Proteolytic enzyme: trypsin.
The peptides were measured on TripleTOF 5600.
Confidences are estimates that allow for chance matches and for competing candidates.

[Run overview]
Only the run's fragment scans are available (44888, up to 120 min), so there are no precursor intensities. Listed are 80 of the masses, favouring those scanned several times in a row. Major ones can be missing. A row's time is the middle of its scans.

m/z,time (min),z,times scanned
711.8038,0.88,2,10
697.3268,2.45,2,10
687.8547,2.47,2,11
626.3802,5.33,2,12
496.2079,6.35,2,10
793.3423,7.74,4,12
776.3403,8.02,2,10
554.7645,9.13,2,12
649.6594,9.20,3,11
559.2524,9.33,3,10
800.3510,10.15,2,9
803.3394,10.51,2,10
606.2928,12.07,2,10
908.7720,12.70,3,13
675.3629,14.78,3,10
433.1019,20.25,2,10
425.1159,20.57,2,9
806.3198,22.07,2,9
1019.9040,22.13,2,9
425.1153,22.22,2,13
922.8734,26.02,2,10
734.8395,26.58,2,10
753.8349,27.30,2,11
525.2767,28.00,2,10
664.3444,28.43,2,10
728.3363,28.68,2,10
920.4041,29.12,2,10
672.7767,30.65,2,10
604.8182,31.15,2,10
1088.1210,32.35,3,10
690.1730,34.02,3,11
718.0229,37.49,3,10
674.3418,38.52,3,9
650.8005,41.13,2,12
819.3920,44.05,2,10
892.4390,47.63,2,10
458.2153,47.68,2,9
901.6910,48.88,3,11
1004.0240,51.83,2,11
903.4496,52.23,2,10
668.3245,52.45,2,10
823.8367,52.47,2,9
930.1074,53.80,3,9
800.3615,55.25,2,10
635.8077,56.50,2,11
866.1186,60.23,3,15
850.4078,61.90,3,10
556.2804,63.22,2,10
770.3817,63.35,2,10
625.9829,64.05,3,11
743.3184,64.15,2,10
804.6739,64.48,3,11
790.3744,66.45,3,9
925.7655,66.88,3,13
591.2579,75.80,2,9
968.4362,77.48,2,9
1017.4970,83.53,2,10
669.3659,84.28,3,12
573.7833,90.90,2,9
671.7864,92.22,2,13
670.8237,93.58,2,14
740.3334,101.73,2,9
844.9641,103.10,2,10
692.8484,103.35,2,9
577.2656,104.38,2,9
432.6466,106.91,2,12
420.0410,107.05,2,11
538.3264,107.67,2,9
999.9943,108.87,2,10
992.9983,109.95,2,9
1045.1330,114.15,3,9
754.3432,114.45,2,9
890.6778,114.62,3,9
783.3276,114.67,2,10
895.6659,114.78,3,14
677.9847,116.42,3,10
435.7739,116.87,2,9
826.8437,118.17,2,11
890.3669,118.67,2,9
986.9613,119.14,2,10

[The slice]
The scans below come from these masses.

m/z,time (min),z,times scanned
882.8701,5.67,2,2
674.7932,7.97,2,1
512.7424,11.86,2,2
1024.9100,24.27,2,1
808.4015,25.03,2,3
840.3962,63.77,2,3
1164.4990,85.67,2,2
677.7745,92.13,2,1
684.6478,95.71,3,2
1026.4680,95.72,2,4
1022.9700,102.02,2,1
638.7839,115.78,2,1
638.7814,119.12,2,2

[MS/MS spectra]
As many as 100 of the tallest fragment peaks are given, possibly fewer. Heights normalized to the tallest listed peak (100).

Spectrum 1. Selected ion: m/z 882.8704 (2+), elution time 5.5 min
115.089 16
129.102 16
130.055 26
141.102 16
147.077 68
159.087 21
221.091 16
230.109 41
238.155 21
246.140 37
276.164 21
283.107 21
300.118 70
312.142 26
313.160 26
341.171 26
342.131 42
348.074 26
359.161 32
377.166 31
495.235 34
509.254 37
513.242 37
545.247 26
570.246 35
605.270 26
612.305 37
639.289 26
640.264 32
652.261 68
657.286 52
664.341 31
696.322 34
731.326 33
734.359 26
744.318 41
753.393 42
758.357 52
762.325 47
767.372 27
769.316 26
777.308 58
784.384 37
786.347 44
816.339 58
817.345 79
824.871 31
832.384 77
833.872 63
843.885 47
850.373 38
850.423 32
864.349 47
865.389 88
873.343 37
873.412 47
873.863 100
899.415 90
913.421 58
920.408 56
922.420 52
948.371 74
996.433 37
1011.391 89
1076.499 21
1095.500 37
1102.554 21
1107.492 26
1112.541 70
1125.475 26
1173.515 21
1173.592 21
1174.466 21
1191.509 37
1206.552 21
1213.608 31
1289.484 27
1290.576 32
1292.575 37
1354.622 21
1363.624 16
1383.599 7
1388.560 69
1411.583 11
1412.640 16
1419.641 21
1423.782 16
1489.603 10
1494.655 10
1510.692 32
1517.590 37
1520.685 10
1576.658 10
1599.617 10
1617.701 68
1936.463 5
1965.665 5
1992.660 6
Assigned peaks: y4 (377.166) | y8 (817.345) | y13 (1354.622) | b7 (762.325) | b9 (948.371) | b11 (1174.466) | b12 (1289.484) | b13 (1388.560) | b14 (1517.590) | y3-18 (230.109) | y4-18 (359.161) | b7-98 (664.341) | b7-18 (744.318) | b11-98 (1076.499) | b12-98 (1191.509) | b13-98 (1290.576) | b14-98 (1419.641) | a14 (1489.603) | precursor-98^2 (833.872) | precursor-18^2 (873.863)
Putative peptide: GSS[+79.9663]VTLHGEPEDVEGTA
Confidence in the match: low, 60%
Other contenders: GS[+79.9663]SVTLHGEPEDVEGTA, very low, 15%; GSSVT[+79.9663]LHGEPEDVEGTA, very low, 15%

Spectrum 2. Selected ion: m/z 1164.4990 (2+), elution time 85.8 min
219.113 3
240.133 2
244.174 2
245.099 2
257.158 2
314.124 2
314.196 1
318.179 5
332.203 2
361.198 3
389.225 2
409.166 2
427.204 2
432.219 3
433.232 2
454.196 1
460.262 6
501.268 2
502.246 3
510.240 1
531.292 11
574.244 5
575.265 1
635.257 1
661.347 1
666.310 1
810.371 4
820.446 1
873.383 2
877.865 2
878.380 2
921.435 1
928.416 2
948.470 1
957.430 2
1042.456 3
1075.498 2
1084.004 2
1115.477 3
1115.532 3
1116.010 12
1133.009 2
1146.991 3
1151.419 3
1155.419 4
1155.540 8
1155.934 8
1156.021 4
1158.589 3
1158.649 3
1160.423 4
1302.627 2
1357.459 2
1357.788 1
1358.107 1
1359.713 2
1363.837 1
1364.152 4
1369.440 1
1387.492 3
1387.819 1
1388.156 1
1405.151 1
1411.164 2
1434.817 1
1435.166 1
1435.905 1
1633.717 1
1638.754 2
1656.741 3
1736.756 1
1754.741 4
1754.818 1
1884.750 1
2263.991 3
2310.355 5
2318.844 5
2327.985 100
Assigned peaks: y4 (432.219) | y6 (666.310) | y8 (810.371) | y9 (957.430) | y11 (1155.540) | y12 (1302.627) | y16 (1754.741) | y16^2 (877.865) | y19^2 (1042.456) | b2 (245.099) | b5 (574.244) | y16-98 (1656.741) | y16-18 (1736.756) | b4-18 (427.204) | b9-98 (928.416) | b10-98 (1075.498) | precursor-98^2 (1115.532) | precursor (2327.985)
Putative peptide: M[+15.9949]PSLEPSTS[+79.9663]FPTFGSYAGNNK
Confidence in the match: low, 50%
Other contenders: M[+15.9949]PSLEPST[+79.9663]SFPTFGSYAGNNK, very low, 20%; M[+15.9949]PSLEPS[+79.9663]TSFPTFGSYAGNNK, very low, 15%

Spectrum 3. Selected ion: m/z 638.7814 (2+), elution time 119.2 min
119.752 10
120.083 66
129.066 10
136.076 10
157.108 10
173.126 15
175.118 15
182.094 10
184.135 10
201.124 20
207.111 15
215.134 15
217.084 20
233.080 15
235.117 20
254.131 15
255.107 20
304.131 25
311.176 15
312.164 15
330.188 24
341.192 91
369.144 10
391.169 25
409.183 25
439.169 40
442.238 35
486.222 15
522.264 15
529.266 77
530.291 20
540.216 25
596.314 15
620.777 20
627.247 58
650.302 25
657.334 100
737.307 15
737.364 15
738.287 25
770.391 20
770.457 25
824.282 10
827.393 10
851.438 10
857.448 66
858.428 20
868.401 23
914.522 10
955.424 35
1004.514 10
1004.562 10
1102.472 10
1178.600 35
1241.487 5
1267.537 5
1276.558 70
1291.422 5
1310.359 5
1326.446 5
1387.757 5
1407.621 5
Assigned peaks: y1 (175.118) | y3 (439.169) | y4 (540.216) | y5 (627.247) | y7 (868.401) | y8 (955.424) | y9 (1102.472) | b5 (522.264) | b6 (650.302) | y1-18 (157.108) | y3-98 (341.192) | y4-98 (442.238) | y5-98 (529.266) | y6-98 (657.334) | y6-18 (737.307) | y6-17 (738.287) | y8-98 (857.448) | y9-98 (1004.514) | b3-18 (304.131) | precursor (1276.558) | internal SL-28 (173.126) | internal SL (201.124) | imm F (120.083)
Putative peptide: SSFSLQSTPS[+79.9663]R
Confidence in the match: very high, 99%

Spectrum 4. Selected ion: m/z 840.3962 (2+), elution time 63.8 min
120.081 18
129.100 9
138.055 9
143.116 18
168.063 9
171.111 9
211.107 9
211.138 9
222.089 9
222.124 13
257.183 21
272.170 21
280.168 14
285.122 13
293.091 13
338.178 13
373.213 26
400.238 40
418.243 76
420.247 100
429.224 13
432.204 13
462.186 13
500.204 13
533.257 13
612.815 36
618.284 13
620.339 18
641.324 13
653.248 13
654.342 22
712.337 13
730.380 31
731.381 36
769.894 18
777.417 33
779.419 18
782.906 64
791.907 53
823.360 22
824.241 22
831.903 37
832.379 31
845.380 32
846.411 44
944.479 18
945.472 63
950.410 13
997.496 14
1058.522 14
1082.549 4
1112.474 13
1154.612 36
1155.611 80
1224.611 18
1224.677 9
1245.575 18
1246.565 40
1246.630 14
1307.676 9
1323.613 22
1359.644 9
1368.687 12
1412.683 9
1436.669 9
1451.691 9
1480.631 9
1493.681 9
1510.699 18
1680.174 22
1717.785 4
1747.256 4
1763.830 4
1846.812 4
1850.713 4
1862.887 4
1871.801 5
Assigned peaks: y2 (272.170) | y3 (373.213) | y6 (730.380) | y7 (845.380) | y8 (944.479) | y10 (1154.612) | b2 (171.111) | b9 (950.410) | a2 (143.116)
Putative peptide: AVSTS[+79.9663]PIVDLEDTPR
Confidence in the match: low, 55%
Other contenders: AVST[+79.9663]SPIVDLEDTPR, very low, 20%; AVS[+79.9663]TSPIVDLEDTPR, very low, 15%

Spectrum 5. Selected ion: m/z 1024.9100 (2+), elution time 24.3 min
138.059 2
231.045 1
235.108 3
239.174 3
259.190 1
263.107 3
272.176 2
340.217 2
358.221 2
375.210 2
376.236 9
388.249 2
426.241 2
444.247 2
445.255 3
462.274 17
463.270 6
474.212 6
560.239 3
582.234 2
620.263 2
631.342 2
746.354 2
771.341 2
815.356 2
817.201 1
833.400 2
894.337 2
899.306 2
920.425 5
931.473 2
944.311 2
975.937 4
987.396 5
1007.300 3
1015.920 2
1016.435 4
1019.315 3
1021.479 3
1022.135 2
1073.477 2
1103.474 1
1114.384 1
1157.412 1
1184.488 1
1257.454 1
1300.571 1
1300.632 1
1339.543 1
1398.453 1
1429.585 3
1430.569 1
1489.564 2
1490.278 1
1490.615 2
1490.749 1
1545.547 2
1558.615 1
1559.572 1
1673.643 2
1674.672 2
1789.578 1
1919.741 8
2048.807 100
Assigned peaks: y3 (388.249) | y5 (631.342) | y6 (746.354) | y7 (833.400) | y8 (920.425) | y9 (1021.479) | y10 (1429.585) | y11 (1558.615) | y12 (1673.643) | b2 (263.107) | b5 (620.263) | a2 (235.108) | precursor-18^2 (1015.920) | precursor (2048.807)
Putative peptide: DFLDEC[+305.0682]TSSDDQQLK
Confidence in the match: low, 40%

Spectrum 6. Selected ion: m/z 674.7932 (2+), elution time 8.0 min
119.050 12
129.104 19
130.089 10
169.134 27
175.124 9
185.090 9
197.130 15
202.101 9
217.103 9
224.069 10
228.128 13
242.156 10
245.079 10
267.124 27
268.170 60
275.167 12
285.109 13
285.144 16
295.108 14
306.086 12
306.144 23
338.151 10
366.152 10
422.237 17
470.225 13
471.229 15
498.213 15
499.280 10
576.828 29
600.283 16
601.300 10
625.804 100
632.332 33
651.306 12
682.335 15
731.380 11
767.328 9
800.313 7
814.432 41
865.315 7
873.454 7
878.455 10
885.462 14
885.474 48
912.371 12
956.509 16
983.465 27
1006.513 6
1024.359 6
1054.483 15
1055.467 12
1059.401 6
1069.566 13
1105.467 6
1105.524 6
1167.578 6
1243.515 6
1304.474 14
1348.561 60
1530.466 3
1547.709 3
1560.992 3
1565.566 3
Assigned peaks: y2 (275.167) | y5 (632.332) | y6 (731.380) | y9 (1054.483) | y10 (1167.578) | b2 (295.108) | y1-18 (129.104) | y1-17 (130.089) | y4-18 (499.280) | y7-98 (814.432) | y8-98 (885.462) | y9-98 (956.509) | b2-98 (197.130) | b3-98 (268.170) | a3 (338.151) | precursor-98^2 (625.804)
Putative peptide: T[+79.9663]IAAT[+79.9663]VDEIQK
Confidence in the match: very high, 99%

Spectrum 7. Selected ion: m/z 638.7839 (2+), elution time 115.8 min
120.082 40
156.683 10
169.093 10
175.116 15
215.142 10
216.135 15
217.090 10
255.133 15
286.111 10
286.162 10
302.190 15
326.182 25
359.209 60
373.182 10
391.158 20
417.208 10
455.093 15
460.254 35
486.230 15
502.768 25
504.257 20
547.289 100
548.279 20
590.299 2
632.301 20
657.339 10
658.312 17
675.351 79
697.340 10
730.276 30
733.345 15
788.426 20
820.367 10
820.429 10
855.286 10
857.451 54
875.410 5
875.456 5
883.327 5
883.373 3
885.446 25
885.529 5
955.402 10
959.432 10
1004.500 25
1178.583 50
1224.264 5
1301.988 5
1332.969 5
Assigned peaks: y1 (175.116) | y3 (359.209) | y4 (460.254) | y5 (547.289) | y6 (675.351) | y7 (788.426) | b6 (730.276) | y6-18 (657.339) | y6-17 (658.312) | y8-98 (857.451) | y9-98 (1004.500) | y9-98^2 (502.768) | b4-98 (391.158) | b5-98 (504.257) | b6-98 (632.301) | b8-98 (820.367) | imm F (120.082)
Putative peptide: SSFS[+79.9663]LQSTPSR
Confidence in the match: moderate, 80%
Other contenders: SS[+79.9663]FSLQSTPSR, very low, 15%

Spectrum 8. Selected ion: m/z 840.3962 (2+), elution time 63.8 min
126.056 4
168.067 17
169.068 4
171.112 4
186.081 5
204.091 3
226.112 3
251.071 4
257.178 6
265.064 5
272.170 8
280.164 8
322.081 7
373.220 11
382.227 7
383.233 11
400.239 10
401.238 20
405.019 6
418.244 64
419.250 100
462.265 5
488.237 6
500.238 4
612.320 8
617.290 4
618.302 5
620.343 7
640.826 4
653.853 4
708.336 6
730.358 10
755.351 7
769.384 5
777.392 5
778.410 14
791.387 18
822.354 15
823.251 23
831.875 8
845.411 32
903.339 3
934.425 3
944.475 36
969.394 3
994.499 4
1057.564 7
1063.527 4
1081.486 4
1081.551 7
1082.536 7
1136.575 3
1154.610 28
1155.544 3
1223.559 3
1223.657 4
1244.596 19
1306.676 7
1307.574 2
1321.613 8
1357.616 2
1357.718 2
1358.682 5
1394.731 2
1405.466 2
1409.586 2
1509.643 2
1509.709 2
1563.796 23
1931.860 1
Assigned peaks: y2 (272.170) | y3 (373.220) | y4 (488.237) | y5 (617.290) | y7 (845.411) | y8 (944.475) | y9 (1057.564) | y10 (1154.610) | y11 (1321.613) | y13 (1509.709) | y13^2 (755.351) | b2 (171.112) | b10 (1063.527) | b12 (1307.574) | y10-18 (1136.575) | y11-98 (1223.657) | y11-98^2 (612.320) | precursor-17^2 (831.875)
Putative peptide: AVSTS[+79.9663]PIVDLEDTPR
Confidence in the match: very high, 99%

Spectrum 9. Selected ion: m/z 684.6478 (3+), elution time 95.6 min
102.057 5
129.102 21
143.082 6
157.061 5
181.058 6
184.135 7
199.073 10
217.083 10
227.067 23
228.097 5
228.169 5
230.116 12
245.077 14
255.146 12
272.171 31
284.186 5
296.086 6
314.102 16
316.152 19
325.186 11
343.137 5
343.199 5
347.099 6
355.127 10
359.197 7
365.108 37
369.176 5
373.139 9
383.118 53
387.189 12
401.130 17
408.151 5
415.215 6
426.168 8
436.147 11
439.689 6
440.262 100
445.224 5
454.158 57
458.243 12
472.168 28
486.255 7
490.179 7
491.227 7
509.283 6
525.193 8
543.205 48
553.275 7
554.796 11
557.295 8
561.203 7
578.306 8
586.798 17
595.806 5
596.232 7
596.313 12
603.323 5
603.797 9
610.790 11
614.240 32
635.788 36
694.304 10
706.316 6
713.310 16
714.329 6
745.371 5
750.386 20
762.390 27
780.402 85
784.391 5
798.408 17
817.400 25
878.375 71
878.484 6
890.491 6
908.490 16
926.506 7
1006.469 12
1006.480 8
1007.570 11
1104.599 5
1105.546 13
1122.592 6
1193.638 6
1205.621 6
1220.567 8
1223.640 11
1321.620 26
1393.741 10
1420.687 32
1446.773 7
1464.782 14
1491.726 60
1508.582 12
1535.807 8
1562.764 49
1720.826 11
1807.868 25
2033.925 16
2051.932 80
Assigned peaks: y2 (272.171) | y4 (440.262) | y6 (694.304) | y8 (878.375) | y8^2 (439.689) | y9 (1006.469) | y10 (1105.546) | y10^2 (553.275) | y11 (1220.567) | y11^2 (610.790) | y12 (1321.620) | y13 (1420.687) | y14 (1491.726) | y15 (1562.764) | y16^2 (817.400) | y17 (1720.826) | y18 (1807.868) | b2 (245.077) | b5 (490.179) | y2-17 (255.146) | y5-98 (509.283) | y6-98 (596.313) | y8-98 (780.402) | y9-98 (908.490) | y10-98 (1007.570) | y11-98 (1122.592) | y12-98 (1223.640) | y14-98 (1393.741) | y15-98 (1464.782) | y16-98 (1535.807) | b2-18 (227.067) | b3-18 (314.102) | b4-18 (401.130) | b5-18 (472.168) | b6-18 (543.205) | b7-18 (614.240) | b8-18 (713.310) | b15-18^2 (714.329) | a1 (102.057) | a2 (217.083) | precursor (2051.932) | internal AA (143.082) | internal SAA (230.116) | internal VTD (316.152) | internal DVK (343.199) | internal AVTD (387.189)
Putative peptide: EDSSAAAVTDVKPSSS[+79.9663]PAPR
Confidence in the match: moderate, 70%
Other contenders: EDSSAAAVTDVKPSS[+79.9663]SPAPR, very low, 25%

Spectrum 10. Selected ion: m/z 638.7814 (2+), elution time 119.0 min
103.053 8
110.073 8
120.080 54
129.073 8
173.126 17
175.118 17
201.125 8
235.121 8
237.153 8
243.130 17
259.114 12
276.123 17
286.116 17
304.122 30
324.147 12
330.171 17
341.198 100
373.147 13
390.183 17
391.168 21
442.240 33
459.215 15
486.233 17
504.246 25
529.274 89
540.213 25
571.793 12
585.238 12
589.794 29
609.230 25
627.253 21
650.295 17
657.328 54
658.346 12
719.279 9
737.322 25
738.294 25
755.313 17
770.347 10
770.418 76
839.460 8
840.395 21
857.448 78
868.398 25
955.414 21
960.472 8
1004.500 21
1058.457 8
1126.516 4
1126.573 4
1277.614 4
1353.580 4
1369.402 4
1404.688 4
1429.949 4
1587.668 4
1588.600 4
Same precursor as scan 3 and at about the same time. Recurring here: scan 3's y1, y4, y5, y7 and y8.
Assigned peaks: y1 (175.118) | y4 (540.213) | y5 (627.253) | y6 (755.313) | y7 (868.398) | y8 (955.414) | y3-98 (341.198) | y4-98 (442.240) | y5-98 (529.274) | y5-18 (609.230) | y6-98 (657.328) | y6-17 (738.294) | y7-98 (770.418) | y8-98 (857.448) | y9-98 (1004.500) | b4-18 (391.168) | b5-18 (504.246) | precursor-98^2 (589.794) | internal SL-28 (173.126) | internal SL (201.125) | imm F (120.080)
Putative peptide: SSFSLQSTPS[+79.9663]R
Confidence in the match: high, 90%
Other contenders: SSFSLQST[+79.9663]PSR, very low, 10%

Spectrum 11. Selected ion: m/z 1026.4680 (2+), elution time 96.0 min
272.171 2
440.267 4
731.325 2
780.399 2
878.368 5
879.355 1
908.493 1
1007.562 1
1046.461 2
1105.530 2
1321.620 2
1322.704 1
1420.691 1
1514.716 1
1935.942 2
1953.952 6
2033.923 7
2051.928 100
Assigned peaks: y2 (272.171) | y4 (440.267) | y8 (878.368) | y10 (1105.530) | y12 (1321.620) | y13 (1420.691) | b8 (731.325) | b11 (1046.461) | y8-98 (780.399) | y9-98 (908.493) | y10-98 (1007.562) | y13-98 (1322.704) | b16-98 (1514.716) | precursor (2051.928)
Putative peptide: EDSSAAAVTDVKPSSS[+79.9663]PAPR
Confidence in the match: low, 60%
Other contenders: EDSSAAAVTDVKPSS[+79.9663]SPAPR, very low, 15%; EDSSAAAVTDVKPS[+79.9663]SSPAPR, very low, 10%

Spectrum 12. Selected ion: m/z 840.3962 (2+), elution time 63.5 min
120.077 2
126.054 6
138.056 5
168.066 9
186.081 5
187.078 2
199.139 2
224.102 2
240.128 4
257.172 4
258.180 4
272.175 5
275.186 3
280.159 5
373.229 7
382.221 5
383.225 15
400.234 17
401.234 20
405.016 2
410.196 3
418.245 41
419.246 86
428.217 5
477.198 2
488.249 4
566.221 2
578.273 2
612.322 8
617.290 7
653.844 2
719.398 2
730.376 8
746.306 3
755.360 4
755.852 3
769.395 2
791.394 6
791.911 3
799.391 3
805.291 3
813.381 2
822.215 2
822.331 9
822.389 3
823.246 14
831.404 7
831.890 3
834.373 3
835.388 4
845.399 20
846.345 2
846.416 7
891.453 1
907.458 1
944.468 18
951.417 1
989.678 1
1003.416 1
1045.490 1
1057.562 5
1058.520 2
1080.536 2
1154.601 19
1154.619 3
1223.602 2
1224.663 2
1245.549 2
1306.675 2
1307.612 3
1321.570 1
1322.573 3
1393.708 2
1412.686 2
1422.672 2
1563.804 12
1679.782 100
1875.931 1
The same precursor as scan 8 and at about the same time. Recurring here: that scan's y2, y4, y5, y7, y8, y9, y10 and y13^2.
Assigned peaks: y2 (272.175) | y4 (488.249) | y5 (617.290) | y6 (730.376) | y7 (845.399) | y8 (944.468) | y9 (1057.562) | y10 (1154.601) | y12 (1422.672) | y13^2 (755.360) | b8 (835.388) | y11-98^2 (612.322) | b5-98 (428.217) | b10-18 (1045.490) | precursor-98^2 (791.394) | precursor-18^2 (831.404) | precursor-17^2 (831.890)
Putative peptide: AVSTS[+79.9663]PIVDLEDTPR
Confidence in the match: high, 90%
Other contenders: AVST[+79.9663]SPIVDLEDTPR, very low, 5%

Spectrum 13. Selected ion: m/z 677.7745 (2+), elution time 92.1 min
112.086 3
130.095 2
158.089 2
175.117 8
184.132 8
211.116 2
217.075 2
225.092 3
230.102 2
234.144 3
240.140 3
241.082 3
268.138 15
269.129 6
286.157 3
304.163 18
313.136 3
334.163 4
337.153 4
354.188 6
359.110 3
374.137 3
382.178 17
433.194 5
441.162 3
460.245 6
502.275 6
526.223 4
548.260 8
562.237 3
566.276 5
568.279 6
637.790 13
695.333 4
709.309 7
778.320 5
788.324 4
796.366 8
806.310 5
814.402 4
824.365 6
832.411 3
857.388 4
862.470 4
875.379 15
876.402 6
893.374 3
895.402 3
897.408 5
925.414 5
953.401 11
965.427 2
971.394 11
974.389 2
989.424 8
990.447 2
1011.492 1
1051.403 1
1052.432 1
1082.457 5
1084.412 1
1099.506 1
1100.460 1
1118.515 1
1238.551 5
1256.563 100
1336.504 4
Assigned peaks: y1 (175.117) | y2 (304.163) | y3 (433.194) | y4 (562.237) | y5 (709.309) | b2 (268.138) | b3 (382.178) | b8 (1051.403) | y1-17 (158.089) | y6-98 (778.320) | y7-98 (875.379) | y8-98 (989.424) | b5-98 (548.260) | b6-98 (695.333) | b7-98 (824.365) | b8-98 (953.401) | b9-98 (1082.457) | a2 (240.140) | a3 (354.188) | imm R-17 (112.086)
Putative peptide: [-17.0265]-QRNPS[+79.9663]FEEER
Confidence in the match: very high, 99%

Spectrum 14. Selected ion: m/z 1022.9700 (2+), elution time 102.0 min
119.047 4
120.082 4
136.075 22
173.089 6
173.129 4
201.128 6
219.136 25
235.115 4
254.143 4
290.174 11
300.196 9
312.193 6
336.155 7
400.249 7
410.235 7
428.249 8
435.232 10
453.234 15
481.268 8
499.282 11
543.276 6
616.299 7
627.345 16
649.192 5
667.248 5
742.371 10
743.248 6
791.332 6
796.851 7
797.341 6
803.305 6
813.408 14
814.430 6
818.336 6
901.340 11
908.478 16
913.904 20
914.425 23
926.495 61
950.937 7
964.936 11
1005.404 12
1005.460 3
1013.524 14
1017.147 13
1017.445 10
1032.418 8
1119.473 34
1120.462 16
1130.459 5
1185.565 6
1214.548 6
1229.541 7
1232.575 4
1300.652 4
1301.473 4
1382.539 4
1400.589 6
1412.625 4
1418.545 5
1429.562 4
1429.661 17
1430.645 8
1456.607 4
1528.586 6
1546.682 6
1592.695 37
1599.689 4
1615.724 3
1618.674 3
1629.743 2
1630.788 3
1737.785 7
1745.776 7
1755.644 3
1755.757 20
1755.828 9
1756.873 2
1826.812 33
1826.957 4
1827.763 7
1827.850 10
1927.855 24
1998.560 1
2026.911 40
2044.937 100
Assigned peaks: y2 (219.136) | y3 (290.174) | y4 (453.234) | y5 (616.299) | y9 (1032.418) | y14 (1546.682) | y17 (1745.776) | b3 (300.196) | b5 (428.249) | b6 (499.282) | b7 (627.345) | b8 (742.371) | b9 (813.408) | b10 (926.495) | b11 (1013.524) | b13 (1185.565) | b15 (1429.661) | b16 (1592.695) | b17 (1755.757) | b18 (1826.812) | b19 (1927.855) | y4-18 (435.232) | y13-18 (1400.589) | y15-18 (1599.689) | y18-17 (1827.763) | b5-18 (410.235) | b6-18 (481.268) | b10-18 (908.478) | b15-17 (1412.625) | b17-18 (1737.785) | a2 (173.129) | precursor (2044.937) | internal YAT (336.155) | imm Y (136.075)
Putative peptide: SIVGAAQDAISGDDEYYATV
Confidence in the match: very high, 99%

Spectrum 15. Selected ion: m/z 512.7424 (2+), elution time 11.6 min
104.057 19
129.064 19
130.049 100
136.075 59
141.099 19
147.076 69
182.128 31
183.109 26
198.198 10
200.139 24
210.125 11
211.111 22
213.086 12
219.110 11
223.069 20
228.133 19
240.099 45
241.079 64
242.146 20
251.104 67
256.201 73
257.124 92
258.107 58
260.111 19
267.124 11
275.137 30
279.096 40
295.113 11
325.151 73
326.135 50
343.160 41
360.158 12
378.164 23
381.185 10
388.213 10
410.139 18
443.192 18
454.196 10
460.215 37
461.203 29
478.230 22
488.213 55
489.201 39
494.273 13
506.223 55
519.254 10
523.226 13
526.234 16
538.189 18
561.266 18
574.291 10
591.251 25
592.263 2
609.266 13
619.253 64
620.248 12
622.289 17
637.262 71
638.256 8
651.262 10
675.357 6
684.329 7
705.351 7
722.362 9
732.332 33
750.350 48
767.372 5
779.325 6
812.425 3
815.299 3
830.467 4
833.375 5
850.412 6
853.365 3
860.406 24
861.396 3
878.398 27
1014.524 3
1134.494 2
Assigned peaks: y1 (147.076) | y2 (275.137) | y3 (388.213) | y4 (519.254) | b2 (228.133) | b3 (343.160) | b4 (506.223) | b5 (637.262) | b6 (750.350) | b7 (878.398) | y1-18 (129.064) | y1-17 (130.049) | y2-18 (257.124) | y2-17 (258.107) | y6-18 (779.325) | b2-18 (210.125) | b2-17 (211.111) | b3-18 (325.151) | b3-17 (326.135) | b4-18 (488.213) | b4-17 (489.201) | b5-18 (619.253) | b5-17 (620.248) | b6-18 (732.332) | b7-18 (860.406) | a2 (200.139) | a4 (478.230) | a5 (609.266) | a7 (850.412) | internal DY-28 (251.104) | internal DY (279.096) | internal VDY (378.164) | imm Y (136.075)
Putative peptide: QVDYMIQQ
Confidence in the match: very high, 99%

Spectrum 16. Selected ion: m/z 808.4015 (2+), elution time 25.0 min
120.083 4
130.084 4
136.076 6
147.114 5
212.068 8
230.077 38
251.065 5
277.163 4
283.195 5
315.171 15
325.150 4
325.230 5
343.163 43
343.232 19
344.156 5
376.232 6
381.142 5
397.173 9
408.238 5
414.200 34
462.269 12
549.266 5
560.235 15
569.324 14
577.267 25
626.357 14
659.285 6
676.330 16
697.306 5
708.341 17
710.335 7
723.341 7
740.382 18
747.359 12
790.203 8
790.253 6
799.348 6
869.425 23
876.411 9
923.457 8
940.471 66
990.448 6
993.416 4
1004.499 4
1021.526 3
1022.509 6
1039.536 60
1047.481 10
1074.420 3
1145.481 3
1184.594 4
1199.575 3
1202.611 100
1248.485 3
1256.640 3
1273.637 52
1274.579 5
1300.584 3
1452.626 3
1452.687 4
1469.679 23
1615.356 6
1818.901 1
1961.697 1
Assigned peaks: y1 (147.114) | y3 (343.232) | y5 (569.324) | y6 (626.357) | y7 (740.382) | y8 (869.425) | y9 (940.471) | y10 (1039.536) | y11 (1202.611) | y12 (1273.637) | b2 (230.077) | b3 (343.163) | b4 (414.200) | b5 (577.267) | b6 (676.330) | b7 (747.359) | b8 (876.411) | b9 (990.448) | b10 (1047.481) | b14 (1469.679) | y1-17 (130.084) | y9-17 (923.457) | y10-18 (1021.526) | y10-17 (1022.509) | y11-18 (1184.594) | y12-17 (1256.640) | b2-18 (212.068) | b3-18 (325.150) | b4-17 (397.173) | b5-17 (560.235) | b14-17 (1452.687) | a3 (315.171) | a5 (549.266) | imm Y (136.076)
Putative peptide: DNLAYVAENGPEPVK
Confidence in the match: very high, 99%

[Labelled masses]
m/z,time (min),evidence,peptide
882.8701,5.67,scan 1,GSS[+79.9663]VTLHGEPEDVEGTA (site uncertain)
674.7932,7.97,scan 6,T[+79.9663]IAAT[+79.9663]VDEIQK
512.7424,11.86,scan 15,QVDYMIQQ
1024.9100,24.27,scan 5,DFLDEC[+305.0682]TSSDDQQLK (only a guess)
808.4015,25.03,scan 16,DNLAYVAENGPEPVK
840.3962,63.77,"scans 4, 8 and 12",AVSTS[+79.9663]PIVDLEDTPR
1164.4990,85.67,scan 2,M[+15.9949]PSLEPSTS[+79.9663]FPTFGSYAGNNK (site uncertain)
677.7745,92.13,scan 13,[-17.0265]-QRNPS[+79.9663]FEEER
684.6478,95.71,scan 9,EDSSAAAVTDVKPSSS[+79.9663]PAPR (site uncertain)
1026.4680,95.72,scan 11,EDSSAAAVTDVKPSSS[+79.9663]PAPR (site uncertain)
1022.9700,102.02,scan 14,SIVGAAQDAISGDDEYYATV
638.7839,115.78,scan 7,SSFS[+79.9663]LQSTPSR (site uncertain)
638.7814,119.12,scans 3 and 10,SSFSLQSTPS[+79.9663]R